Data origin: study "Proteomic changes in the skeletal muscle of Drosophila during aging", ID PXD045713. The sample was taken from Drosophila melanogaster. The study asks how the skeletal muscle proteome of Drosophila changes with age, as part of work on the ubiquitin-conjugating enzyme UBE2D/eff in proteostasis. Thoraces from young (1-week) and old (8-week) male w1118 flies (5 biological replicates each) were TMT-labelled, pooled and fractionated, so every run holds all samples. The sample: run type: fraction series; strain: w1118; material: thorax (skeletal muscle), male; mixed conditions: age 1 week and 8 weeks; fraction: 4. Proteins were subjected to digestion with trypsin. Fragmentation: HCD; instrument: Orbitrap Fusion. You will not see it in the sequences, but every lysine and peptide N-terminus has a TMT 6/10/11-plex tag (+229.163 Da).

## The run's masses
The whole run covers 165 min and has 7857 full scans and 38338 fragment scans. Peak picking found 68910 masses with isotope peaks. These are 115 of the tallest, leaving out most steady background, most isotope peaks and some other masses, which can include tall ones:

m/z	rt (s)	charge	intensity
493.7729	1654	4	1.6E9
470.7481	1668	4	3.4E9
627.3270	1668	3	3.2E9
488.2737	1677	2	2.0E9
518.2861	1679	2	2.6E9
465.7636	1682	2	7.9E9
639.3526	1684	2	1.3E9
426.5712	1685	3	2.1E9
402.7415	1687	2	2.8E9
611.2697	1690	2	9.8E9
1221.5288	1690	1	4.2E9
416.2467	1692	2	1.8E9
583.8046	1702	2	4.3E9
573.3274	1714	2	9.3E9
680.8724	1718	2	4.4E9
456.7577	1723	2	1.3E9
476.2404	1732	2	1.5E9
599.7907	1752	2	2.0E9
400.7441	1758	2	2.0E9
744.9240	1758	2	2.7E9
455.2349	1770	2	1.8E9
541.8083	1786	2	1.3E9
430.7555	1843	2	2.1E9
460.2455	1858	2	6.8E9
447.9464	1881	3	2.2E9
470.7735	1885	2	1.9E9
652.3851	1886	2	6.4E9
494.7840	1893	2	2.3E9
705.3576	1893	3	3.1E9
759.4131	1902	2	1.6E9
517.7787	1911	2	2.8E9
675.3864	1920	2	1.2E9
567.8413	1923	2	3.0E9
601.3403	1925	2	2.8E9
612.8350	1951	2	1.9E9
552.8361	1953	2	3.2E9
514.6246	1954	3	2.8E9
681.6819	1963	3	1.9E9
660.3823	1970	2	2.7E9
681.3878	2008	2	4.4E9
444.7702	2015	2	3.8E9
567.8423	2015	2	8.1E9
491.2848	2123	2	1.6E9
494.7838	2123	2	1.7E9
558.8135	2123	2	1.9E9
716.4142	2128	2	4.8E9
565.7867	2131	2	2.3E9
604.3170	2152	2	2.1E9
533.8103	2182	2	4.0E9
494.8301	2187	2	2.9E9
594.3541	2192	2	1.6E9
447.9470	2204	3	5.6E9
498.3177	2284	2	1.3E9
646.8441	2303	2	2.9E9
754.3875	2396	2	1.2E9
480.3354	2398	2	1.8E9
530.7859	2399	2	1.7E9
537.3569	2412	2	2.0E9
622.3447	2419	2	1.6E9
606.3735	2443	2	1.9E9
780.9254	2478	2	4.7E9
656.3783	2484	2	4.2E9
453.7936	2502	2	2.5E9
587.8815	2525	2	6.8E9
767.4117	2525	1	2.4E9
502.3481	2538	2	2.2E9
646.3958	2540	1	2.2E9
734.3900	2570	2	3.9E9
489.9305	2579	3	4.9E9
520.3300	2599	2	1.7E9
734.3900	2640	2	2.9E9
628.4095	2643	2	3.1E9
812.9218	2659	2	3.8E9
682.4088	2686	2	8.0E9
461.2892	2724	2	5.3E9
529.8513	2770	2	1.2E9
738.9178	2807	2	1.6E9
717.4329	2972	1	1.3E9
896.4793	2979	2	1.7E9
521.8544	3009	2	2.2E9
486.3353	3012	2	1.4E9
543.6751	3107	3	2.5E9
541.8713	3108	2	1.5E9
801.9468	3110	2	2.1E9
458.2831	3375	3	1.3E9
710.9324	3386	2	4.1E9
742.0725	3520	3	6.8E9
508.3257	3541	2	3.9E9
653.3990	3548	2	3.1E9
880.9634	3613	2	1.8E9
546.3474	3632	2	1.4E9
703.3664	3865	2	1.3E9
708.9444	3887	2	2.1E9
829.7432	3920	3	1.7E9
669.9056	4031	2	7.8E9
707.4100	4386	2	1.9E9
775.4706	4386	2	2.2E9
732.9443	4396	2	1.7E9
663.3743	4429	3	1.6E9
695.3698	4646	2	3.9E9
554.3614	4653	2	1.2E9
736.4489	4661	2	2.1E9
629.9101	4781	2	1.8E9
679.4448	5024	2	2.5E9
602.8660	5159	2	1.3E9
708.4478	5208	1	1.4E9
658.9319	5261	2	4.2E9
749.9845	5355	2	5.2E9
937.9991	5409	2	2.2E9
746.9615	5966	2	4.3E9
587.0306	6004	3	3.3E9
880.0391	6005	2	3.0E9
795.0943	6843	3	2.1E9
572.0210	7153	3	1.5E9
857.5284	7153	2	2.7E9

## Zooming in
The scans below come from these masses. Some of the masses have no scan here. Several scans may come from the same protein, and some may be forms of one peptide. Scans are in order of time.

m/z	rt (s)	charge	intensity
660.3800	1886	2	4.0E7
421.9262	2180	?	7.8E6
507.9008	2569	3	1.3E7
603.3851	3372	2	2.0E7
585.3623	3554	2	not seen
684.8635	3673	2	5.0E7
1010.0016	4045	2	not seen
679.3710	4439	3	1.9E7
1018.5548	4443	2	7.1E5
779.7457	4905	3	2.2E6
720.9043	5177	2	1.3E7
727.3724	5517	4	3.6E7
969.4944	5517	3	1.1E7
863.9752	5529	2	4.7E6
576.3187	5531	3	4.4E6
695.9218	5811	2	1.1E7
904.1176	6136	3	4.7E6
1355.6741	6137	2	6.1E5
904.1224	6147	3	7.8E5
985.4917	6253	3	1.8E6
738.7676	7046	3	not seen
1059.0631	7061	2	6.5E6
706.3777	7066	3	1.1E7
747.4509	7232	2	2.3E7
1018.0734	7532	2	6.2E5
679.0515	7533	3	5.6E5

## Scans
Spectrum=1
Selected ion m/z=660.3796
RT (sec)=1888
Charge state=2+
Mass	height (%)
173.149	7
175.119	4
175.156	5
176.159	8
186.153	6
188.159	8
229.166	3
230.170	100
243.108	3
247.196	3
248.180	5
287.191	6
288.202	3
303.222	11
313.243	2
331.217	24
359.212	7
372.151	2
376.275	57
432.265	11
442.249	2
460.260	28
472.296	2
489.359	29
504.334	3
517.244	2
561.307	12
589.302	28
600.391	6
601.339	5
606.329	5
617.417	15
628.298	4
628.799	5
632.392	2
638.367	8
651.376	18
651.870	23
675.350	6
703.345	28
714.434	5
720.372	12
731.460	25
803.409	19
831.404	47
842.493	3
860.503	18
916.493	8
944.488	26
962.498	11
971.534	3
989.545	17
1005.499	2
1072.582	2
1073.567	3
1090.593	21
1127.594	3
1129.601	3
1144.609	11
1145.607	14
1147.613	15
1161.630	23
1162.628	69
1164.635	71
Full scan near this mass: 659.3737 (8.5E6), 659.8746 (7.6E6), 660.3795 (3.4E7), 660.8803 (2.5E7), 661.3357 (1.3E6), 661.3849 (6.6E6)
Ion assignments: 230.170 (whole tag) | 243.108 (int. NQ) | 303.222 (a1) | 331.217 (b1) | 372.151 (int. ENQ) | 376.275 (y1) | 432.265 (a2) | 442.249 (b2-H2O) | 460.260 (b2) | 489.359 (y2) | 561.307 (a3) | 589.302 (b3) | 600.391 (y3-NH3) | 617.417 (y3) | 651.376 (parent-H2O 2+) | 651.870 (parent-NH3 2+) | 675.350 (a4) | 703.345 (b4) | 714.434 (y4-NH3) | 731.460 (y4) | 803.409 (a5) | 831.404 (b5) | 842.493 (y5-H2O) | 860.503 (y5) | 916.493 (a6) | 944.488 (b6) | 971.534 (y6-H2O) | 989.545 (y6)
Sequence: TEENQLK - 99%
Source protein: Apoptosis inhibitor 5 homolog (cass, Q9V431)

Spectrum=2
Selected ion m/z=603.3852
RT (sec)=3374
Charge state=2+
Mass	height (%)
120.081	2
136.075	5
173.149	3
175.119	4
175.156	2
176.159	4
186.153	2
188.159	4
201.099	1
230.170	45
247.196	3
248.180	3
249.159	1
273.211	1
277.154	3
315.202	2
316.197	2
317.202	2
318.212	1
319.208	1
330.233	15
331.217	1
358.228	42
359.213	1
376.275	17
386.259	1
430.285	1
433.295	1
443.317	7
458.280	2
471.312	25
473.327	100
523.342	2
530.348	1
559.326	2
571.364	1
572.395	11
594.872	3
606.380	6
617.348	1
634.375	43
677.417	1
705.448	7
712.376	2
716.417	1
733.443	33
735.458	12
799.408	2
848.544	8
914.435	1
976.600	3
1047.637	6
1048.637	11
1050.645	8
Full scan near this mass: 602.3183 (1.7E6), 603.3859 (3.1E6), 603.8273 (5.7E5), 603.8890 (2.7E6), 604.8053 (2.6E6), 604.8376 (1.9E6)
Ion assignments: 120.081 (imm. F) | 230.170 (whole tag) | 331.217 (b1) | 376.275 (y1) | 430.285 (b2) | 473.327 (y2) | 572.395 (y3) | 594.872 (parent-NH3 2+) | 606.380 (a4) | 634.375 (b4) | 705.448 (a5) | 733.443 (b5)
Sequence: TVGFVPK - 45%
Source protein: RE02508p (Dmel\CG9717, Q9I7H4), if the peptide is right

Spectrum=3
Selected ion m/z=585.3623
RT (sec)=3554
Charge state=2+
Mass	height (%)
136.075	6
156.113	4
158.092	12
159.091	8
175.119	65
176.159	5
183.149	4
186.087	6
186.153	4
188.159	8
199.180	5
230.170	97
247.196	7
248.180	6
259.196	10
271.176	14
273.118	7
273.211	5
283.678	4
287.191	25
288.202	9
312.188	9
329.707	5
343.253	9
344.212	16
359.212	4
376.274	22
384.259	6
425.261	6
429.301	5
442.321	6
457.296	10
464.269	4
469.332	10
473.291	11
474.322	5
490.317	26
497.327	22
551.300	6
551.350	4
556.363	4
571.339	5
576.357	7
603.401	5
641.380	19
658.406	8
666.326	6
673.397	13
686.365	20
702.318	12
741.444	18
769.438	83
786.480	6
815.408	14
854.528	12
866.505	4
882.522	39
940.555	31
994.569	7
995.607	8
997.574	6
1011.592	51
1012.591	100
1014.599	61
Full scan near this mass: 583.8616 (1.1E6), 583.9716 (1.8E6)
Ion assignments: 158.092 (y1-NH3) | 175.119 (y1) | 230.170 (whole tag) | 259.196 (a1) | 271.176 (y2-NH3) | 273.118 (int. SGQ) | 287.191 (b1) | 288.202 (y2) | 384.259 (y3-NH3) | 469.332 (a3) | 497.327 (b3) | 576.357 (parent-H2O 2+) | 641.380 (b5) | 673.397 (y6) | 741.444 (a6) | 769.438 (b6) | 786.480 (y7) | 854.528 (a7) | 866.505 (y8-NH3) | 882.522 (b7) | 995.607 (b8)
Sequence: GPLSGQLLR - 99%
Source protein: Apolipoprotein lipid transfer particle (Apoltp, Q7KTG2)

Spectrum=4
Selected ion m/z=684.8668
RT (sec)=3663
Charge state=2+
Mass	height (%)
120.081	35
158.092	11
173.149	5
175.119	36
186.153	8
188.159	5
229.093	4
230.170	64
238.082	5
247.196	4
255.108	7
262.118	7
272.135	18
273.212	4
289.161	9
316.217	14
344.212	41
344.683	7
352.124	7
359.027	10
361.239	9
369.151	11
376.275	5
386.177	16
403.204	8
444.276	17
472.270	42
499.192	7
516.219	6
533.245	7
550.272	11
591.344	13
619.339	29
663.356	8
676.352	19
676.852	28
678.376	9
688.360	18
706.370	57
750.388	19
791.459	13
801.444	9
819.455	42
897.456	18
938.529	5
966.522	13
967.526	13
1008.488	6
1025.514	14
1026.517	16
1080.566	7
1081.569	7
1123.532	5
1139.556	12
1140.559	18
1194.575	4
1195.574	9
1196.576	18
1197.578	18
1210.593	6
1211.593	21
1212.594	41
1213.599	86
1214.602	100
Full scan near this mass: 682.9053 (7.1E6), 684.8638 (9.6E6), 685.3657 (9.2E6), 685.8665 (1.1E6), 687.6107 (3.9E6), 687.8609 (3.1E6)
Ion assignments: 120.081 (imm. F) | 158.092 (y1-NH3) | 175.119 (y1) | 229.093 (int. NN) | 230.170 (whole tag) | 262.118 (int. FN) | 272.135 (y2-NH3) | 289.161 (y2) | 316.217 (a1) | 344.212 (b1) | 386.177 (y3-NH3) | 403.204 (y3) | 444.276 (a2) | 472.270 (b2) | 533.245 (y4-NH3) | 550.272 (y4) | 591.344 (a3) | 619.339 (b3) | 663.356 (y5) | 676.352 (parent-NH3 2+) | 676.852 (parent-NH3 2+ 13C) | 678.376 (a4) | 688.360 (b4-H2O) | 706.370 (b4) | 750.388 (y6) | 791.459 (a5) | 801.444 (b5-H2O) | 819.455 (b5) | 897.456 (y7) | 938.529 (a6) | 966.522 (b6) | 967.526 (b6 13C) | 1008.488 (y8-NH3) | 1025.514 (y8) | 1026.517 (y8 13C) | 1080.566 (b7) | 1081.569 (b7 13C)
Sequence: NQFSLFNNR - 99%
Source protein: tyrosinase (Q27598)

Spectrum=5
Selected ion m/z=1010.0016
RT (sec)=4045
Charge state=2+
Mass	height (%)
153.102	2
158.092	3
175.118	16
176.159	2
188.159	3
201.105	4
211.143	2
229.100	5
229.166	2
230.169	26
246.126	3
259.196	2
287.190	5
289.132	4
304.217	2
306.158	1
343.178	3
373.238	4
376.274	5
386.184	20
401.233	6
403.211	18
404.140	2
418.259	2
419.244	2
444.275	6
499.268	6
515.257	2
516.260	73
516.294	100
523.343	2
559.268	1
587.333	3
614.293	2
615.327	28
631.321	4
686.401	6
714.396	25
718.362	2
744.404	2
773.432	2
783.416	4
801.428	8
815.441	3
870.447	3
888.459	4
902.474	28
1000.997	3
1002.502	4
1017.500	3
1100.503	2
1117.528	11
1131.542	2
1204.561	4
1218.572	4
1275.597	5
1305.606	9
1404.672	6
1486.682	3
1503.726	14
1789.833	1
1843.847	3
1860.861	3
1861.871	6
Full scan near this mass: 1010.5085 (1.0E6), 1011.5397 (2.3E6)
Ion assignments: 158.092 (y1-NH3) | 175.118 (y1) | 201.105 (int. PM-CO) | 211.143 (int. LP) | 229.100 (int. PM) | 230.169 (whole tag) | 259.196 (a1) | 287.190 (b1) | 289.132 (y2-NH3) | 306.158 (y2) | 373.238 (a2) | 386.184 (y3-NH3) | 401.233 (b2) | 403.211 (y3) | 404.140 (int. SSND) | 499.268 (y4-NH3) | 516.260 (b3) | 516.294 (y4) | 587.333 (a4) | 614.293 (y5-NH3) | 615.327 (b4) | 631.321 (y5) | 686.401 (a5) | 714.396 (b5) | 744.404 (y6) | 773.432 (a6) | 783.416 (b6-H2O) | 801.428 (b6) | 815.441 (y7) | 870.447 (b7-H2O) | 888.459 (b7) | 902.474 (y8) | 1000.997 (parent-H2O 2+) | 1002.502 (b8) | 1017.500 (y9) | 1100.503 (b9-NH3) | 1117.528 (b9) | 1131.542 (y10) | 1204.561 (b10) | 1218.572 (y11) | 1275.597 (b11) | 1305.606 (y12) | 1404.672 (y13) | 1486.682 (b13-NH3)
Sequence: GNDVVSSNDSALDLPMR - 99%
Source protein: RE59232p (CG7477, Q9VEG8)

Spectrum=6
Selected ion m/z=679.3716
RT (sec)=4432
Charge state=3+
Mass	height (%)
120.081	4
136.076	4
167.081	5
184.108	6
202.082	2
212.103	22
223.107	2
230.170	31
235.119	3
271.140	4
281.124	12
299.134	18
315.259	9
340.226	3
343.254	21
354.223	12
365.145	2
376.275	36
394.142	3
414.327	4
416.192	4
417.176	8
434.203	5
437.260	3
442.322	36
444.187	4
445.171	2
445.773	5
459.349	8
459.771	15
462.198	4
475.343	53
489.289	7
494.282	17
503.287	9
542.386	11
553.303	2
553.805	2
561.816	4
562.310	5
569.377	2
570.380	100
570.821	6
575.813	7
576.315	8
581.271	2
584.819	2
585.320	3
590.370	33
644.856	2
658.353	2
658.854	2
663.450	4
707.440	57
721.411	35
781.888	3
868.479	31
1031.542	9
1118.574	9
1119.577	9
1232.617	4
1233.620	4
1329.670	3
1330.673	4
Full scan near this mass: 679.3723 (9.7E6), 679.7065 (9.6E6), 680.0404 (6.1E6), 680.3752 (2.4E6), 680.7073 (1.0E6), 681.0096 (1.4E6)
Ion assignments: 120.081 (imm. F) | 136.076 (imm. Y) | 184.108 (int. PN-CO) | 202.082 (int. NS) | 212.103 (int. PN) | 230.170 (whole tag) | 235.119 (int. HP) | 281.124 (int. PNS-H2O) | 299.134 (int. PNS) | 315.259 (a1) | 343.254 (b1) | 354.223 (b4 2+) | 365.145 (int. NSY) | 376.275 (y1) | 394.142 (int. FMD) | 414.327 (a2) | 442.322 (b2) | 459.771 (b6 2+) | 462.198 (int. PNSY) | 475.343 (y2) | 494.282 (b7-H2O 2+) | 503.287 (b7 2+) | 542.386 (a3) | 570.380 (b3) | 575.813 (b8-H2O 2+) | 576.315 (b8-H2O 2+ 13C) | 584.819 (b8 2+) | 585.320 (b8 2+ 13C) | 590.370 (y3) | 658.353 (b9 2+) | 658.854 (b9 2+ 13C) | 707.440 (b4) | 721.411 (y4) | 868.479 (y5) | 1031.542 (y6) | 1118.574 (y7) | 1119.577 (y7 13C) | 1232.617 (y8) | 1233.620 (y8 13C) | 1329.670 (y9) | 1330.673 (y9 13C)
Sequence: LVQHPNSYFMDVK - 99%
Source protein: 40S ribosomal protein S27 (RpS27, Q9VBU9)

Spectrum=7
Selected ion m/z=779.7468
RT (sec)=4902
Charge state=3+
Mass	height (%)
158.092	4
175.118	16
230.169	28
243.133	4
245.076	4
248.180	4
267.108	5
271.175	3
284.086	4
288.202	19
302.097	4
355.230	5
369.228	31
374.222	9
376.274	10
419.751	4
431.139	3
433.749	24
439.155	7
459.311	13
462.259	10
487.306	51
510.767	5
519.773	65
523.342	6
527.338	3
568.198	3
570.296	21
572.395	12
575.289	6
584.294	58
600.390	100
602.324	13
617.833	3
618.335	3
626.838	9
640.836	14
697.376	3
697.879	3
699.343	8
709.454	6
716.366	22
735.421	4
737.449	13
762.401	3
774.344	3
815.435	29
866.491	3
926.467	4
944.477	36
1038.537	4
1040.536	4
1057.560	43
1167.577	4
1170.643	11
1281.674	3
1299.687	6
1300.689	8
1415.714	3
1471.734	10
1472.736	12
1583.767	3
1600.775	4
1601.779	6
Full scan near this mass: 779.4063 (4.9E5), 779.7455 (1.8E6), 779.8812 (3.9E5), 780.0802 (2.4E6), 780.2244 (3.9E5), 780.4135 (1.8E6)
Ion assignments: 158.092 (y1-NH3) | 175.118 (y1) | 230.169 (whole tag) | 243.133 (int. EI) | 245.076 (int. DE) | 267.108 (int. HE) | 271.175 (y2-NH3) | 284.086 (int. EGD-H2O) | 288.202 (y2) | 302.097 (int. EGD) | 369.228 (b5 2+) | 374.222 (b2) | 431.139 (int. EGDE) | 433.749 (b6 2+) | 439.155 (int. HEGD) | 459.311 (a3) | 462.259 (b7 2+) | 487.306 (b3) | 510.767 (b8-H2O 2+) | 519.773 (b8 2+) | 572.395 (a4) | 575.289 (b9-H2O 2+) | 584.294 (b9 2+) | 600.390 (b4) | 602.324 (y5) | 640.836 (b10 2+) | 697.376 (b11 2+) | 697.879 (b11 2+ 13C) | 699.343 (y6-NH3) | 709.454 (a5) | 716.366 (y6) | 737.449 (b5) | 815.435 (y7) | 866.491 (b6) | 926.467 (y8-H2O) | 944.477 (y8) | 1038.537 (b8) | 1040.536 (y9-NH3) | 1057.560 (y9) | 1167.577 (b9) | 1170.643 (y10) | 1281.674 (y11-H2O) | 1299.687 (y11) | 1300.689 (y11 13C) | 1471.734 (y13) | 1472.736 (y13 13C) | 1600.775 (y14) | 1601.779 (y14 13C)
Sequence: SGLLHEGDEILEVNGQELR - 99%
Source protein: Protein PALS1 (sdt, E2QD98)

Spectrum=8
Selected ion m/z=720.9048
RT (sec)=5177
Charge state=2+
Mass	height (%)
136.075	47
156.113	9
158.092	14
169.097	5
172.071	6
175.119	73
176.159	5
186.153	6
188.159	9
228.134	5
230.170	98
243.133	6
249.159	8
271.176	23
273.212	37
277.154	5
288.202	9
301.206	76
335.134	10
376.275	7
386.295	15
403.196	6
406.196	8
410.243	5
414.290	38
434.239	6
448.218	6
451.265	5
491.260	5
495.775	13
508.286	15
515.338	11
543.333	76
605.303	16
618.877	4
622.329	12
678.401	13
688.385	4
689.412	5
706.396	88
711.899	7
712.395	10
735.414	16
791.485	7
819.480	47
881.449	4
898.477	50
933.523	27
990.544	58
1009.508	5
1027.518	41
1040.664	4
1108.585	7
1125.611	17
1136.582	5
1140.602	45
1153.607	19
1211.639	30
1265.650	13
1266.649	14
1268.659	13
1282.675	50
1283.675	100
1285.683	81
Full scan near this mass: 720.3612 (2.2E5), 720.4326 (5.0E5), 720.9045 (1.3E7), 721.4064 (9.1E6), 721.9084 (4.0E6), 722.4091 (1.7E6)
Ion assignments: 136.075 (imm. Y) | 158.092 (y1-NH3) | 172.071 (int. NG) | 175.119 (y1) | 228.134 (int. LN) | 230.170 (whole tag) | 243.133 (int. IE) | 249.159 (int. YL-CO) | 271.176 (y2-NH3) | 273.212 (a1) | 277.154 (int. YL) | 288.202 (y2) | 301.206 (b1) | 335.134 (int. NGY) | 386.295 (a2) | 406.196 (int. IEY) | 414.290 (b2) | 434.239 (y3-NH3) | 448.218 (int. YLNG) | 451.265 (y3) | 491.260 (y4-NH3) | 508.286 (y4) | 515.338 (a3) | 543.333 (b3) | 605.303 (y5-NH3) | 622.329 (y5) | 678.401 (a4) | 688.385 (b4-H2O) | 706.396 (b4) | 711.899 (parent-H2O 2+) | 712.395 (parent-NH3 2+) | 735.414 (y6) | 791.485 (a5) | 819.480 (b5) | 881.449 (y7-NH3) | 898.477 (y7) | 933.523 (b6) | 990.544 (b7) | 1009.508 (y8-H2O) | 1027.518 (y8) | 1125.611 (a8) | 1136.582 (b8-NH3) | 1140.602 (y9) | 1153.607 (b8)
Sequence: AIEYLNGYLR - 99%
Source protein: E3 SUMO-protein ligase RanBP2 (Nup358, A0A0B4K7J2)

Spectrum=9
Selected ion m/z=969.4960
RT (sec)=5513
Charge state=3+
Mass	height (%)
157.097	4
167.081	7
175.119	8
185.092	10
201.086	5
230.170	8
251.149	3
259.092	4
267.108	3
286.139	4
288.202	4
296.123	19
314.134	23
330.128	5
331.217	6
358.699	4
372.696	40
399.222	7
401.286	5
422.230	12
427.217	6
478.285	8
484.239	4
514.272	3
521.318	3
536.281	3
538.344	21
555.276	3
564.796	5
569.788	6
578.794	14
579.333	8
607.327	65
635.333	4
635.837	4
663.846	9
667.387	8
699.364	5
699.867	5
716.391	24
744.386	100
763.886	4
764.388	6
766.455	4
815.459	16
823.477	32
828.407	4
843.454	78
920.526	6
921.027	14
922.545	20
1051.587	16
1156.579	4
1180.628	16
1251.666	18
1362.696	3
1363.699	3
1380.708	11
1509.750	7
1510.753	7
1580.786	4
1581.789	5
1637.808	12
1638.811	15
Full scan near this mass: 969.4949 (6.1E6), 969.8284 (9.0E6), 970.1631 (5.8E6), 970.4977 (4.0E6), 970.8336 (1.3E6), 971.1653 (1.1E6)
Ion assignments: 157.097 (int. VG) | 167.081 (int. PS-H2O) | 175.119 (y1) | 185.092 (int. PS) | 201.086 (int. AE) | 230.170 (whole tag) | 251.149 (int. HL) | 259.092 (int. EE) | 267.108 (int. EH) | 286.139 (int. EVG) | 288.202 (y2) | 296.123 (int. PSE-H2O) | 314.134 (int. PSE) | 330.128 (int. AEE) | 331.217 (b1) | 372.696 (b4 2+) | 401.286 (y3) | 422.230 (b5 2+) | 427.217 (int. PSEI) | 478.285 (b2) | 484.239 (int. PSEIG) | 514.272 (b7 2+) | 521.318 (y4-NH3) | 538.344 (y4) | 555.276 (int. PSEIGA) | 569.788 (b8-H2O 2+) | 578.794 (b8 2+) | 579.333 (a3) | 607.327 (b3) | 635.333 (b9 2+) | 635.837 (b9 2+ 13C) | 663.846 (b10 2+) | 667.387 (y5) | 699.364 (b11 2+) | 699.867 (b11 2+ 13C) | 716.391 (a4) | 744.386 (b4) | 763.886 (b12 2+) | 764.388 (b12 2+ 13C) | 766.455 (y6) | 815.459 (a5) | 823.477 (y7) | 828.407 (b13 2+) | 843.454 (b5) | 922.545 (y8) | 1051.587 (y9) | 1156.579 (b8) | 1180.628 (y10) | 1251.666 (y11) | 1362.696 (y12-H2O) | 1363.699 (y12-H2O 13C) | 1380.708 (y12) | 1509.750 (y13) | 1510.753 (y13 13C) | 1580.786 (y14) | 1581.789 (y14 13C) | 1637.808 (y15) | 1638.811 (y15 13C)
Sequence: TFEHVPSEIGAEEAEEVGVEHLLR - 99%
Source protein: 26S proteasome non-ATPase regulatory subunit 7 (Rpn8, P26270)

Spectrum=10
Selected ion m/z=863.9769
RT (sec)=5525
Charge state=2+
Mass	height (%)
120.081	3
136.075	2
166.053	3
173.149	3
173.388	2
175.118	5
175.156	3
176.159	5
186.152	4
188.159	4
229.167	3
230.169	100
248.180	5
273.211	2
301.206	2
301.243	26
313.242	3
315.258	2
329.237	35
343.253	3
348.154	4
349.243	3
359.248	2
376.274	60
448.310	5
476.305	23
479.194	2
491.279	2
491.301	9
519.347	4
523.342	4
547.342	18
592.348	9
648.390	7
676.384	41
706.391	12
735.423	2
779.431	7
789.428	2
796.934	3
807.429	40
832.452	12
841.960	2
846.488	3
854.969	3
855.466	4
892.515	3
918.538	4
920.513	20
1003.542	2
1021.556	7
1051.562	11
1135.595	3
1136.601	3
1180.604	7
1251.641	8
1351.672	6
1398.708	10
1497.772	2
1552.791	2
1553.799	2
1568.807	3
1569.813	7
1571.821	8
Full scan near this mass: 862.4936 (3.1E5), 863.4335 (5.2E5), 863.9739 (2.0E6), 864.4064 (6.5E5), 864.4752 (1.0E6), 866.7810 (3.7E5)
Ion assignments: 120.081 (imm. F) | 230.169 (whole tag) | 301.243 (a1) | 329.237 (b1) | 348.154 (int. FAE) | 359.248 (y1-NH3) | 376.274 (y1) | 448.310 (a2) | 476.305 (b2) | 479.194 (int. FAEM) | 491.301 (y2) | 519.347 (a3) | 547.342 (b3) | 592.348 (y3) | 648.390 (a4) | 676.384 (b4) | 706.391 (y4) | 779.431 (a5) | 807.429 (b5) | 854.969 (parent-H2O 2+) | 855.466 (parent-NH3 2+) | 892.515 (a6) | 920.513 (b6) | 1003.542 (b7-H2O) | 1021.556 (b7) | 1051.562 (y7) | 1135.595 (b8) | 1136.601 (b8 13C) | 1180.604 (y8) | 1251.641 (y9) | 1351.672 (b10) | 1398.708 (y10)
Sequence: VFAEMITNTDK - 99%
Source protein: Apoptosis inhibitor 5 homolog (cass, Q9V431)

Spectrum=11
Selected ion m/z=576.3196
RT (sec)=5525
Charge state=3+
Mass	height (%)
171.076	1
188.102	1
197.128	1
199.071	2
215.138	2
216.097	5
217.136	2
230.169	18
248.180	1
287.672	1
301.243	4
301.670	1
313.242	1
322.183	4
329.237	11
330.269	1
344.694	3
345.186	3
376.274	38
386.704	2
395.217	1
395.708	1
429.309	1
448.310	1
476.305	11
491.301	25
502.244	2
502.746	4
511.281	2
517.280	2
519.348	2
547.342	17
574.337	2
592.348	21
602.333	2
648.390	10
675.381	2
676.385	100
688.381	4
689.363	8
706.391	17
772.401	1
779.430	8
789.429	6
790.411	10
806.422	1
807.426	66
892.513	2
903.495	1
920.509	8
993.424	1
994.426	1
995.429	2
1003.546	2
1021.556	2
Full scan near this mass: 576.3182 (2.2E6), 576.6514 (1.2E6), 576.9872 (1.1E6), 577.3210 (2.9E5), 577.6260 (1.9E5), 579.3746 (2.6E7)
Same neutral mass as scan 10, in a different charge state and at about the same time. Recurring here: scan 10's b4, b5, b6, b7, y1, y2, y3 and y4.
Ion assignments: 188.102 (int. TN-CO) | 197.128 (int. IT-H2O) | 215.138 (int. IT) | 216.097 (int. TN) | 230.169 (whole tag) | 287.672 (y3-H2O 2+) | 301.243 (a1) | 329.237 (b1) | 344.694 (y4-H2O 2+) | 345.186 (y4-NH3 2+) | 376.274 (y1) | 395.217 (y5-H2O 2+) | 395.708 (y5-NH3 2+) | 448.310 (a2) | 476.305 (b2) | 491.301 (y2) | 517.280 (y7-H2O 2+) | 519.348 (a3) | 547.342 (b3) | 574.337 (y3-H2O) | 592.348 (y3) | 648.390 (a4) | 676.385 (b4) | 688.381 (y4-H2O) | 689.363 (y4-NH3) | 706.391 (y4) | 779.430 (a5) | 790.411 (y5-NH3) | 807.426 (b5) | 892.513 (a6) | 903.495 (y6-NH3) | 920.509 (b6) | 1003.546 (b7-H2O) | 1021.556 (b7)
Sequence: VFAEMITNTDK - 99%
Source protein: Apoptosis inhibitor 5 homolog (cass, Q9V431)

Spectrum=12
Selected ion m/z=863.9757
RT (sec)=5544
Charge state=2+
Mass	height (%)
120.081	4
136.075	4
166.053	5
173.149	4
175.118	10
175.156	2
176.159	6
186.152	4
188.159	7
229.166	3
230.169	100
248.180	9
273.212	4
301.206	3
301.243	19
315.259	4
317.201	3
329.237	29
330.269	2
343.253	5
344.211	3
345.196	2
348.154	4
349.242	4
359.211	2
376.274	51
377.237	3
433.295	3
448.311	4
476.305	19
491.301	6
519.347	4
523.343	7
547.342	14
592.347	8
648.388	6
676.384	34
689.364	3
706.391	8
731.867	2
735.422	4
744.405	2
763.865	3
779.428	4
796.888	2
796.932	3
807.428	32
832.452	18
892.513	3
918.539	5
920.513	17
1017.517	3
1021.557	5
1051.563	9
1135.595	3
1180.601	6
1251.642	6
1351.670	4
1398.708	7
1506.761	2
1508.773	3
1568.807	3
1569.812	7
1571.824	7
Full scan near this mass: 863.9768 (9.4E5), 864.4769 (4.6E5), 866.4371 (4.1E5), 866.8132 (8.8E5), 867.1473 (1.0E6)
Same neutral mass as scan 11, in a different charge state and at about the same time. Shared peaks include scan 11's b4, b5, b6, b7, y1, y2, y3 and y4.
Ion assignments: 120.081 (imm. F) | 230.169 (whole tag) | 301.243 (a1) | 329.237 (b1) | 348.154 (int. FAE) | 376.274 (y1) | 448.311 (a2) | 476.305 (b2) | 491.301 (y2) | 519.347 (a3) | 547.342 (b3) | 592.347 (y3) | 648.388 (a4) | 676.384 (b4) | 689.364 (y4-NH3) | 706.391 (y4) | 779.428 (a5) | 807.428 (b5) | 892.513 (a6) | 920.513 (b6) | 1021.557 (b7) | 1051.563 (y7) | 1135.595 (b8) | 1180.601 (y8) | 1251.642 (y9) | 1351.670 (b10) | 1398.708 (y10)
Sequence: VFAEMITNTDK - 99%
Source protein: Apoptosis inhibitor 5 homolog (cass, Q9V431)

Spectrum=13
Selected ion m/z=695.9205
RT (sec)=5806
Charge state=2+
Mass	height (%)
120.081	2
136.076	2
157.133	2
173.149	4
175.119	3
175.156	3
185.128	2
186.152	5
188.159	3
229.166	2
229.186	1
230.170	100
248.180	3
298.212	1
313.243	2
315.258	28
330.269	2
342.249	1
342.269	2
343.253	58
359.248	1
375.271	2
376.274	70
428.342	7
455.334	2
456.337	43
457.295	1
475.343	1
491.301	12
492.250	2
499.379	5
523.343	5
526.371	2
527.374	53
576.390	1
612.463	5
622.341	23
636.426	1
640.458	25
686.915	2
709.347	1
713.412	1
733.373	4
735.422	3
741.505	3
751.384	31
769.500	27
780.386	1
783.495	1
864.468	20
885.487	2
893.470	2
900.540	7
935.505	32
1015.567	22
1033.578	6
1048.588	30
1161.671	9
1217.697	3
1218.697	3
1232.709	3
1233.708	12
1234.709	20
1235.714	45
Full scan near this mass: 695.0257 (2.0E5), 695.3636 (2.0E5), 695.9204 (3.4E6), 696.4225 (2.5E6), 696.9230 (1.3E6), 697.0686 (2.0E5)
Ion assignments: 157.133 (int. LA-CO) | 185.128 (int. LA) | 230.170 (whole tag) | 298.212 (int. LAI) | 315.258 (a1) | 343.253 (b1) | 359.248 (y1-NH3) | 376.274 (y1) | 428.342 (a2) | 456.337 (b2) | 491.301 (y2) | 499.379 (a3) | 527.374 (b3) | 612.463 (a4) | 622.341 (y3) | 640.458 (b4) | 686.915 (parent-H2O 2+) | 733.373 (y4-H2O) | 741.505 (a5) | 751.384 (y4) | 769.500 (b5) | 864.468 (y5) | 900.540 (b6) | 935.505 (y6) | 1015.567 (b7) | 1048.588 (y7)
Sequence: LLAIEMDK - 99%
Source protein: tyrosinase (Q27598)

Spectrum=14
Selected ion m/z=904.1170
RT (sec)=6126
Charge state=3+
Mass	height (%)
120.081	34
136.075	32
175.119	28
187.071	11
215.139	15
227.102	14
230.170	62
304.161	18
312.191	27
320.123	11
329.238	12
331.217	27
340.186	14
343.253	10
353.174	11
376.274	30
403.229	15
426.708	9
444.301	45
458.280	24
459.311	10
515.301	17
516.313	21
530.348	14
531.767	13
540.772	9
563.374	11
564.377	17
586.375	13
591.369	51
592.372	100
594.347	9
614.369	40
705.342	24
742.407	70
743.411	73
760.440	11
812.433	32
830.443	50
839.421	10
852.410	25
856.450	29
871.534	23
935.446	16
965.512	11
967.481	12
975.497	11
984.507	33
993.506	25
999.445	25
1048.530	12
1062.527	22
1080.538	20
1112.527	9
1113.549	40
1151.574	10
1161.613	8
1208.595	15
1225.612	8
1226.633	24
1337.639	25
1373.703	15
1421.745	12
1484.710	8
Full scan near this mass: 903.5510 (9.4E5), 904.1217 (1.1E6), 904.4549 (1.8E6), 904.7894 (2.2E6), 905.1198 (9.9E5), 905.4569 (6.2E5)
Ion assignments: 120.081 (imm. F) | 136.075 (imm. Y) | 175.119 (y1) | 187.071 (int. GE) | 227.102 (int. PE) | 230.170 (whole tag) | 304.161 (y2) | 340.186 (int. PEL) | 343.253 (b1) | 403.229 (y3) | 458.280 (b2) | 515.301 (b3) | 516.313 (y4) | 586.375 (a4) | 614.369 (b4) | 742.407 (y6) | 743.411 (b5) | 812.433 (b6-H2O) | 830.443 (b6) | 839.421 (y7-NH3) | 856.450 (y7) | 965.512 (a7) | 967.481 (y8-NH3) | 975.497 (b7-H2O) | 984.507 (y8) | 993.506 (b7) | 1062.527 (b8-H2O) | 1080.538 (b8) | 1113.549 (y9) | 1151.574 (b9) | 1208.595 (b10) | 1226.633 (y10) | 1337.639 (b11) | 1373.703 (y11) | 1484.710 (b12)
Sequence: LDGVESYSAGEFLEQNPELVER - 99%
Source protein: Apolipoprotein lipid transfer particle (Apoltp, Q7KTG2)

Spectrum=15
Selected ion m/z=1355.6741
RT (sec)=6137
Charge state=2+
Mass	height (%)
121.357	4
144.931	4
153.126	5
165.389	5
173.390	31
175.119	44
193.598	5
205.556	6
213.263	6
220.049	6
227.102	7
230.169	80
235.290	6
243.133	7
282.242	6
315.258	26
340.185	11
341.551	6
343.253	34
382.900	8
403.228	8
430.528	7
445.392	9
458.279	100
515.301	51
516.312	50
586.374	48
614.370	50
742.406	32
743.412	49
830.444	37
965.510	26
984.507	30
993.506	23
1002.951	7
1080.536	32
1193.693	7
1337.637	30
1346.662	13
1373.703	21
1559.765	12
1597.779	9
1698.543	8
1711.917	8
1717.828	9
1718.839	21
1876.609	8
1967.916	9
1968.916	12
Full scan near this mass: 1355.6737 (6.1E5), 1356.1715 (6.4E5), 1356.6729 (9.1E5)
The same neutral mass as scan 14, at another charge and at about the same time. The peaks in common include that scan's b8, b11, y1, y3, y4, y6, y8 and y11.
Ion assignments: 175.119 (y1) | 227.102 (int. PE) | 230.169 (whole tag) | 243.133 (int. LE) | 315.258 (a1) | 340.185 (int. PEL) | 343.253 (b1) | 403.228 (y3) | 458.279 (b2) | 515.301 (b3) | 516.312 (y4) | 586.374 (a4) | 614.370 (b4) | 742.406 (y6) | 743.412 (b5) | 830.444 (b6) | 965.510 (a7) | 984.507 (y8) | 993.506 (b7) | 1080.536 (b8) | 1337.637 (b11) | 1346.662 (parent-H2O 2+) | 1373.703 (y11) | 1559.765 (y13) | 1597.779 (b13) | 1717.828 (y15) | 1967.916 (y17) | 1968.916 (b16)
Sequence: LDGVESYSAGEFLEQNPELVER - 99%
Source protein: Apolipoprotein lipid transfer particle (Apoltp, Q7KTG2)

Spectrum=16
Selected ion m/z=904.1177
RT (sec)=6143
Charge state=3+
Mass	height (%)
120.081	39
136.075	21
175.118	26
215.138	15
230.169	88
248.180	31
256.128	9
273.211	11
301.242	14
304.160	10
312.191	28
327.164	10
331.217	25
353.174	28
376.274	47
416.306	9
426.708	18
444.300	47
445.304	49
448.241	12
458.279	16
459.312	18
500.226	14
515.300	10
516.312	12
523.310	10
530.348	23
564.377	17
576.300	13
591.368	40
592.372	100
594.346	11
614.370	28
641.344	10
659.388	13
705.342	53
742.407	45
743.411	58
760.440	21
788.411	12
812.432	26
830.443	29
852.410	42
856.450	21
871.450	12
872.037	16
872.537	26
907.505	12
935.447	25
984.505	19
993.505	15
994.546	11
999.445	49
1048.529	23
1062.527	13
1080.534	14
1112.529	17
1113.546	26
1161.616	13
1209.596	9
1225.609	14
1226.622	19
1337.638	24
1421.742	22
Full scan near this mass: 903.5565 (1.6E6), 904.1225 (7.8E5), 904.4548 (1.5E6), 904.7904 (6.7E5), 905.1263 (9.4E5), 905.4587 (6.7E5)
The same precursor as scan 14 and at about the same time. Recurring here: scan 14's y1, y2, y4, y6, y7, y8, y9 and y10.
Ion assignments: 120.081 (imm. F) | 136.075 (imm. Y) | 175.118 (y1) | 230.169 (whole tag) | 304.160 (y2) | 458.279 (b2) | 515.300 (b3) | 516.312 (y4) | 614.370 (b4) | 742.407 (y6) | 743.411 (b5) | 812.432 (b6-H2O) | 830.443 (b6) | 856.450 (y7) | 984.505 (y8) | 993.505 (b7) | 1062.527 (b8-H2O) | 1080.534 (b8) | 1113.546 (y9) | 1209.596 (y10-NH3) | 1226.622 (y10) | 1337.638 (b11)
Sequence: LDGVESYSAGEFLEQNPELVER - 99%
Source protein: Apolipoprotein lipid transfer particle (Apoltp, Q7KTG2)

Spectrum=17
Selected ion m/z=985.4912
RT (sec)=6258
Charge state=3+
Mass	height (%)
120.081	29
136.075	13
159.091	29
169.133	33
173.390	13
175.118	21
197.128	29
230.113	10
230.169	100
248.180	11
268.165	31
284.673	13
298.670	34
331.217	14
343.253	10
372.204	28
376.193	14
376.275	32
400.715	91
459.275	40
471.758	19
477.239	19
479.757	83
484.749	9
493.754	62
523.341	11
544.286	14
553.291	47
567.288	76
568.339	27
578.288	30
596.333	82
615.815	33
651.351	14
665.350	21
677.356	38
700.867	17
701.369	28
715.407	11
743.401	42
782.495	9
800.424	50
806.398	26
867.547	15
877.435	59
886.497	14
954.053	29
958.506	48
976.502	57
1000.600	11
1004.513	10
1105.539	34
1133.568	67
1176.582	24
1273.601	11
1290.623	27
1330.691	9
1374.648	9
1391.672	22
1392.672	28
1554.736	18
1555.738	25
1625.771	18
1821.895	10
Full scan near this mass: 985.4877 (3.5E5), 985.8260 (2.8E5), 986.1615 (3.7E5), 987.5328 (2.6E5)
Ion assignments: 120.081 (imm. F) | 136.075 (imm. Y) | 159.091 (imm. W) | 169.133 (int. PV-CO) | 175.118 (y1) | 197.128 (int. PV) | 230.169 (whole tag) | 268.165 (int. PVA) | 298.670 (b3 2+) | 331.217 (b1) | 372.204 (b4 2+) | 376.193 (y4) | 400.715 (b5 2+) | 459.275 (b2) | 477.239 (y5) | 484.749 (b6-H2O 2+) | 493.754 (b6 2+) | 567.288 (b7 2+) | 568.339 (a3) | 578.288 (y6) | 596.333 (b3) | 615.815 (b8 2+) | 665.350 (b9 2+) | 677.356 (y7) | 700.867 (b10 2+) | 701.369 (b10 2+ 13C) | 715.407 (a4) | 743.401 (b4) | 800.424 (b5) | 806.398 (y8) | 877.435 (y9) | 976.502 (y10) | 1105.539 (y11) | 1133.568 (b7) | 1176.582 (y12) | 1273.601 (y13-NH3) | 1290.623 (y13) | 1374.648 (y14-NH3) | 1391.672 (y14) | 1392.672 (y14 13C) | 1554.736 (y15) | 1555.738 (y15 13C) | 1625.771 (y16) | 1821.895 (y18)
Sequence: TQHFGWFPVAYTNAEVAEVTTSGGR - 99%
Source protein: Insulin receptor substrate 53 kDa, isoform A (IRSp53, Q8IQE6)

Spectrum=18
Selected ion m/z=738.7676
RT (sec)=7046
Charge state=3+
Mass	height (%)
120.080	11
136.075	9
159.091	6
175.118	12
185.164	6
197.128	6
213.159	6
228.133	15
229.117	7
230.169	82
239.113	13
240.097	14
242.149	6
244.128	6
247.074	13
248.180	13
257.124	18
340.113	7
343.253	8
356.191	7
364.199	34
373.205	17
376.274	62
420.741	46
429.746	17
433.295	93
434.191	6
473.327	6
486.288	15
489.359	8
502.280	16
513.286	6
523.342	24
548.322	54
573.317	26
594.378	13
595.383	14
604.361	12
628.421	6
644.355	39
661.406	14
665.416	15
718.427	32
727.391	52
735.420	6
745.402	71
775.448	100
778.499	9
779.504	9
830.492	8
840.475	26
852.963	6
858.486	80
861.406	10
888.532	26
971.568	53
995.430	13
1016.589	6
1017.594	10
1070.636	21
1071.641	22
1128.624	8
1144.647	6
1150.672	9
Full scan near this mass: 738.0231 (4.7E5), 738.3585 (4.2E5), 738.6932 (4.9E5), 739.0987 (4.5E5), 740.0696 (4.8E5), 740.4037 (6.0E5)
Ion assignments: 185.164 (int. LV-CO) | 213.159 (int. LV) | 228.133 (int. VQ) | 229.117 (int. LD) | 230.169 (whole tag) | 242.149 (int. QL) | 244.128 (int. AAT) | 257.124 (int. QQ) | 356.191 (int. VQQ) | 376.274 (y1) | 433.295 (y2) | 502.280 (b3) | 548.322 (y3) | 573.317 (b4) | 644.355 (b5) | 661.406 (y4) | 718.427 (y5) | 727.391 (b6-H2O) | 745.402 (b6) | 775.448 (y6) | 830.492 (a7) | 840.475 (b7-H2O) | 858.486 (b7) | 888.532 (y7) | 971.568 (b8) | 1016.589 (y8) | 1070.636 (b9) | 1071.641 (b9 13C) | 1144.647 (y9)
Sequence: NSAAATLLVQQLGGLDGK - 99%
Source protein: LD42916p (Dmel\CG7806, Q9VLP5)

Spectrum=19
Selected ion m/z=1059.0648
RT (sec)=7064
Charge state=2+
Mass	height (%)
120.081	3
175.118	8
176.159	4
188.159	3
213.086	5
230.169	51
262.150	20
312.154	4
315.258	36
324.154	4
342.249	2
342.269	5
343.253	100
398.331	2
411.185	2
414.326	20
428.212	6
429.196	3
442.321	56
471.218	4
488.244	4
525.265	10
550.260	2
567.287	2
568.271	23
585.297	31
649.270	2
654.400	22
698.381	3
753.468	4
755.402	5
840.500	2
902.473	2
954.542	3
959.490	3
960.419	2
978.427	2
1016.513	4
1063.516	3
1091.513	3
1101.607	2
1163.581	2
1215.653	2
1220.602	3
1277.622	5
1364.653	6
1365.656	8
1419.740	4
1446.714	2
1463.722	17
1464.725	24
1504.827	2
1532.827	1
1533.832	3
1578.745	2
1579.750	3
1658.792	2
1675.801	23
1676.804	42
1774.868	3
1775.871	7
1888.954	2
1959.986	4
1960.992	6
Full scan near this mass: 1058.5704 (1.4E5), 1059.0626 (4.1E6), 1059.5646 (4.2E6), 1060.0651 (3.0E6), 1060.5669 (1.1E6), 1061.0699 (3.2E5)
Ion assignments: 120.081 (imm. F) | 175.118 (y1) | 213.086 (int. PD) | 230.169 (whole tag) | 262.150 (y2) | 312.154 (int. VPD) | 315.258 (a1) | 324.154 (int. PPE) | 343.253 (b1) | 411.185 (int. PPES) | 414.326 (a2) | 442.321 (b2) | 471.218 (y4-NH3) | 488.244 (y4) | 567.287 (y5-H2O) | 568.271 (y5-NH3) | 585.297 (y5) | 654.400 (b4) | 698.381 (y6) | 753.468 (b5) | 755.402 (y7) | 840.500 (b6) | 902.473 (y8) | 954.542 (b8) | 959.490 (y9) | 1016.513 (y10) | 1101.607 (b9) | 1163.581 (y11) | 1215.653 (b11) | 1220.602 (y12) | 1277.622 (y13) | 1364.653 (y14) | 1365.656 (y14 13C) | 1419.740 (b13) | 1463.722 (y15) | 1464.725 (y15 13C) | 1504.827 (a14) | 1532.827 (b14) | 1533.832 (b14 13C) | 1578.745 (y16) | 1579.750 (y16 13C) | 1675.801 (y17) | 1676.804 (y17 13C) | 1774.868 (y18)
Sequence: LVPDVSGGFGGFGLPPESR - 99%
Source protein: Derlin-1 (Der-1, Q9VQ57)

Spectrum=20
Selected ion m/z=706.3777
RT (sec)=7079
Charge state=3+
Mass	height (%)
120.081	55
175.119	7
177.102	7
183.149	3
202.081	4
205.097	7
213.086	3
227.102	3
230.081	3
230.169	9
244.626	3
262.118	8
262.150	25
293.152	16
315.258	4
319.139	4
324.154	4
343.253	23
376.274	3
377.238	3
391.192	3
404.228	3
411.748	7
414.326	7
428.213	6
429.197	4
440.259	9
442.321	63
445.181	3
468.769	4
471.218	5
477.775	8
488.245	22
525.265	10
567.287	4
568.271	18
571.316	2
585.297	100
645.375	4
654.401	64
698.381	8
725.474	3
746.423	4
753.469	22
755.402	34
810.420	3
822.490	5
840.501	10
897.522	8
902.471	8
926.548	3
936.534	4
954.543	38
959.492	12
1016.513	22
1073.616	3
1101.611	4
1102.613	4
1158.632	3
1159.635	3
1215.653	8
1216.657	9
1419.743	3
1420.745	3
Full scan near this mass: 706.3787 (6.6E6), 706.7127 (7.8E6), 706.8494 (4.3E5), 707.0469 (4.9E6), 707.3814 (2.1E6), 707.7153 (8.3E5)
Same neutral mass as scan 19, at another charge and at about the same time. Shared peaks include that scan's y2, y4, y5, y6, y7, y8, y9 and y10.
Ion assignments: 120.081 (imm. F) | 175.119 (y1) | 177.102 (int. GF-CO) | 202.081 (int. SGG) | 205.097 (int. GF) | 213.086 (int. PD) | 227.102 (int. PE) | 230.169 (whole tag) | 244.626 (y4 2+) | 262.118 (int. GGF) | 262.150 (y2) | 293.152 (y5 2+) | 315.258 (a1) | 319.139 (int. GGFG) | 324.154 (int. PPE) | 343.253 (b1) | 391.192 (y3) | 414.326 (a2) | 442.321 (b2) | 471.218 (y4-NH3) | 488.245 (y4) | 567.287 (y5-H2O) | 568.271 (y5-NH3) | 585.297 (y5) | 654.401 (b4) | 698.381 (y6) | 725.474 (a5) | 753.469 (b5) | 755.402 (y7) | 822.490 (b6-H2O) | 840.501 (b6) | 897.522 (b7) | 902.471 (y8) | 926.548 (a8) | 936.534 (b8-H2O) | 954.543 (b8) | 959.492 (y9) | 1016.513 (y10) | 1073.616 (a9) | 1101.611 (b9) | 1102.613 (b9 13C) | 1158.632 (b10) | 1159.635 (b10 13C) | 1215.653 (b11) | 1216.657 (b11 13C) | 1419.743 (b13) | 1420.745 (b13 13C)
Sequence: LVPDVSGGFGGFGLPPESR - 99%
Source protein: Derlin-1 (Der-1, Q9VQ57)

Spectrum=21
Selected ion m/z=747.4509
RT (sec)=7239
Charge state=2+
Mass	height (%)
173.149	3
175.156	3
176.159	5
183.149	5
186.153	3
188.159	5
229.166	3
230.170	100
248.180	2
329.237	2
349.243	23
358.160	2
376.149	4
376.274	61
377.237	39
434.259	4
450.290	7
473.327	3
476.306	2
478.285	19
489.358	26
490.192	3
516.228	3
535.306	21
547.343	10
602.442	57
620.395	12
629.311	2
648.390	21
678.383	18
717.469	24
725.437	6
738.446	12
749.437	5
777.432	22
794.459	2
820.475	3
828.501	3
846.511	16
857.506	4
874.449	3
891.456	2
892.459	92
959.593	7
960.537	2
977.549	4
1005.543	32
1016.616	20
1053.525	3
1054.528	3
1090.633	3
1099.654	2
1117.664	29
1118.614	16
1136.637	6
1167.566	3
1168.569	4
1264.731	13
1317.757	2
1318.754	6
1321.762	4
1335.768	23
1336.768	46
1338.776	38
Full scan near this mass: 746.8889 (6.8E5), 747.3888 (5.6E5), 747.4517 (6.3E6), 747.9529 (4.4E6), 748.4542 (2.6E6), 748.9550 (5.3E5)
Ion assignments: 230.170 (whole tag) | 349.243 (a1) | 358.160 (int. LED) | 376.274 (y1) | 377.237 (b1) | 450.290 (a2) | 478.285 (b2) | 489.358 (y2) | 535.306 (b3) | 602.442 (y3) | 620.395 (a4) | 648.390 (b4) | 717.469 (y4) | 738.446 (parent-H2O 2+) | 749.437 (a5) | 777.432 (b5) | 828.501 (y5-H2O) | 846.511 (y5) | 874.449 (b6-H2O) | 892.459 (b6) | 959.593 (y6) | 977.549 (a7) | 1005.543 (b7) | 1016.616 (y7) | 1099.654 (y8-H2O) | 1117.664 (y8)
Sequence: FTGLEDLLK - 99%
Source protein: E3 SUMO-protein ligase RanBP2 (Nup358, A0A0B4K7J2)

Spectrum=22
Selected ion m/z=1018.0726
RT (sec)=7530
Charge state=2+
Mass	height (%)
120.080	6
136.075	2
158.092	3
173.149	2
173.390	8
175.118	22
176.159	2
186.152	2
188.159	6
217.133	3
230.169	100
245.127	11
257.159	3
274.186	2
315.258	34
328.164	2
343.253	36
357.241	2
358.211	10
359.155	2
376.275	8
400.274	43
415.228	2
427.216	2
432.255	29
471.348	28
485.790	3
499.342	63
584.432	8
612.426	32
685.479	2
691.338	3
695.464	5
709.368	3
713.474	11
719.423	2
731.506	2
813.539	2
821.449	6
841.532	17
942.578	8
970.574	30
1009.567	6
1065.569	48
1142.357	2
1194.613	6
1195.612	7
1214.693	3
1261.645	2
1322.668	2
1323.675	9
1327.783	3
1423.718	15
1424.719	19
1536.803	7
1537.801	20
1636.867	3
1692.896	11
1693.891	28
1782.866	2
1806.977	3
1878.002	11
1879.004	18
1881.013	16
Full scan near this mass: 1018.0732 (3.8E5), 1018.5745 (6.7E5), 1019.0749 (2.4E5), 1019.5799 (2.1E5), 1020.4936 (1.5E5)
Ion assignments: 120.080 (imm. F) | 158.092 (y1-NH3) | 175.118 (y1) | 217.133 (int. PF-CO) | 230.169 (whole tag) | 245.127 (int. PF) | 257.159 (y2-NH3) | 274.186 (y2) | 315.258 (a1) | 343.253 (b1) | 358.211 (y3-NH3) | 359.155 (int. TQE) | 400.274 (b2) | 415.228 (y4-NH3) | 432.255 (y4) | 471.348 (a3) | 499.342 (b3) | 584.432 (a4) | 612.426 (b4) | 685.479 (a5) | 691.338 (y6-NH3) | 695.464 (b5-H2O) | 713.474 (b5) | 813.539 (a6) | 821.449 (y7) | 841.532 (b6) | 942.578 (a7) | 970.574 (b7) | 1009.567 (parent-NH3 2+) | 1065.569 (y9) | 1194.613 (y10) | 1195.612 (y10 13C) | 1214.693 (b9) | 1322.668 (y11) | 1327.783 (b10) | 1423.718 (y12) | 1424.719 (y12 13C) | 1536.803 (y13) | 1692.896 (y15)
Sequence: IGVITQEPFLFEGTVR - 99%
Source protein: LD42916p (Dmel\CG7806, Q9VLP5)

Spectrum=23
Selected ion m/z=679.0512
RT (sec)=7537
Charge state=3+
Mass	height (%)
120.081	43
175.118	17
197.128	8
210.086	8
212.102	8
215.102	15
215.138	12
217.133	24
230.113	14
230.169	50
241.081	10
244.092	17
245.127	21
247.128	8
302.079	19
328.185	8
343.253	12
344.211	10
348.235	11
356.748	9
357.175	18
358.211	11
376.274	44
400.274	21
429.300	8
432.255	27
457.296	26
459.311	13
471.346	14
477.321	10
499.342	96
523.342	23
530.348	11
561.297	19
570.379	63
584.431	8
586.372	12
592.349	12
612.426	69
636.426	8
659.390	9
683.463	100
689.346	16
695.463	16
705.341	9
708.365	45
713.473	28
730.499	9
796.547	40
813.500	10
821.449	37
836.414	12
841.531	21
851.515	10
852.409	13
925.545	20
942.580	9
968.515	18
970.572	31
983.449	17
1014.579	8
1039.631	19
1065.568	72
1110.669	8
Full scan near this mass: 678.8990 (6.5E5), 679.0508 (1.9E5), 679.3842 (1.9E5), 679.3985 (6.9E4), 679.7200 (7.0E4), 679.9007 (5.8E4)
Same neutral mass as scan 22, in a different charge state and at about the same time. Shared peaks include that scan's b4, b5, b6, b7, y1, y4, y7 and y9.
Ion assignments: 120.081 (imm. F) | 175.118 (y1) | 197.128 (int. IT-H2O) | 212.102 (int. TQ-H2O) | 215.138 (int. IT) | 217.133 (int. PF-CO) | 230.113 (int. TQ) | 230.169 (whole tag) | 245.127 (int. PF) | 343.253 (b1) | 358.211 (y3-NH3) | 400.274 (b2) | 432.255 (y4) | 471.346 (a3) | 499.342 (b3) | 561.297 (y5) | 584.431 (a4) | 612.426 (b4) | 695.463 (b5-H2O) | 708.365 (y6) | 713.473 (b5) | 821.449 (y7) | 841.531 (b6) | 942.580 (a7) | 968.515 (y8) | 970.572 (b7) | 1065.568 (y9)
Sequence: IGVITQEPFLFEGTVR - 99%
Source protein: LD42916p (Dmel\CG7806, Q9VLP5)

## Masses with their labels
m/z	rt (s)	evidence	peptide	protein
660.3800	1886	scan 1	TEENQLK	cass
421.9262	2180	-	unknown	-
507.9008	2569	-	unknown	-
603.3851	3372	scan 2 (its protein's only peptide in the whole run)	TVGFVPK (only a guess)	RE02508p (Q9I7H4), if the peptide is right (rests on one peptide)
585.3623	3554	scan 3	GPLSGQLLR	Apoltp
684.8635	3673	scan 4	NQFSLFNNR	tyrosinase (Q27598)
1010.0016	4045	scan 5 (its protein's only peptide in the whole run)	GNDVVSSNDSALDLPMR	RE59232p (Q9VEG8) (rests on one peptide)
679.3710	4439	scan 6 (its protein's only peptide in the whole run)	LVQHPNSYFMDVK	RpS27 (rests on one peptide)
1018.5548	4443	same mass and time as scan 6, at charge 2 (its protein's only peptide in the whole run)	LVQHPNSYFMDVK	RpS27 (rests on one peptide)
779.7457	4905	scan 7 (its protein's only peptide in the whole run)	SGLLHEGDEILEVNGQELR	sdt (rests on one peptide)
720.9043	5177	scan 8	AIEYLNGYLR	Nup358
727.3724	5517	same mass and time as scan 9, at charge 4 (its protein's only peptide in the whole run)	TFEHVPSEIGAEEAEEVGVEHLLR	Rpn8 (rests on one peptide)
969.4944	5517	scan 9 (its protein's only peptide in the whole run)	TFEHVPSEIGAEEAEEVGVEHLLR	Rpn8 (rests on one peptide)
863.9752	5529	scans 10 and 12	VFAEMITNTDK	cass
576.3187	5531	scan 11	VFAEMITNTDK	cass
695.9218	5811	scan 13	LLAIEMDK	tyrosinase (Q27598)
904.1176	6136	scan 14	LDGVESYSAGEFLEQNPELVER	Apoltp
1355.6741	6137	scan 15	LDGVESYSAGEFLEQNPELVER	Apoltp
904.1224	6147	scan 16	LDGVESYSAGEFLEQNPELVER	Apoltp
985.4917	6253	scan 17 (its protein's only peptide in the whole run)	TQHFGWFPVAYTNAEVAEVTTSGGR	IRSp53 (rests on one peptide)
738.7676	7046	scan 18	NSAAATLLVQQLGGLDGK	LD42916p (Q9VLP5)
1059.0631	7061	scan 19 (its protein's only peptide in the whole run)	LVPDVSGGFGGFGLPPESR	Der-1 (rests on one peptide)
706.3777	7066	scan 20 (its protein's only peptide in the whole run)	LVPDVSGGFGGFGLPPESR	Der-1 (rests on one peptide)
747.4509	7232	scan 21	FTGLEDLLK	Nup358
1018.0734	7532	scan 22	IGVITQEPFLFEGTVR	LD42916p (Q9VLP5)
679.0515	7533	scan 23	IGVITQEPFLFEGTVR	LD42916p (Q9VLP5)

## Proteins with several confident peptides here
- Scans 1, 10, 11 and 12: 2 peptides of Apoptosis inhibitor 5 homolog (cass, Q9V431). These scans cover residues 296-306 and 409-415 of its 536 residues.
- Scans 3, 14, 15 and 16: 2 peptides of Apolipoprotein lipid transfer particle (Apoltp, Q7KTG2). These scans cover residues 308-329 and 738-746 of its 4333 residues.
- Scans 4 and 13: 2 peptides of tyrosinase (Q27598). These scans cover residues 82-90 and 529-536 of its 690 residues.
- Scans 8 and 21: 2 peptides of E3 SUMO-protein ligase RanBP2 (Nup358, A0A0B4K7J2). These scans cover residues 45-54 and 895-903 of its 2718 residues.
- Scans 18, 22 and 23: 2 peptides of LD42916p (Dmel\CG7806, Q9VLP5). These scans cover residues 1317-1332 and 1352-1369 of its 1487 residues.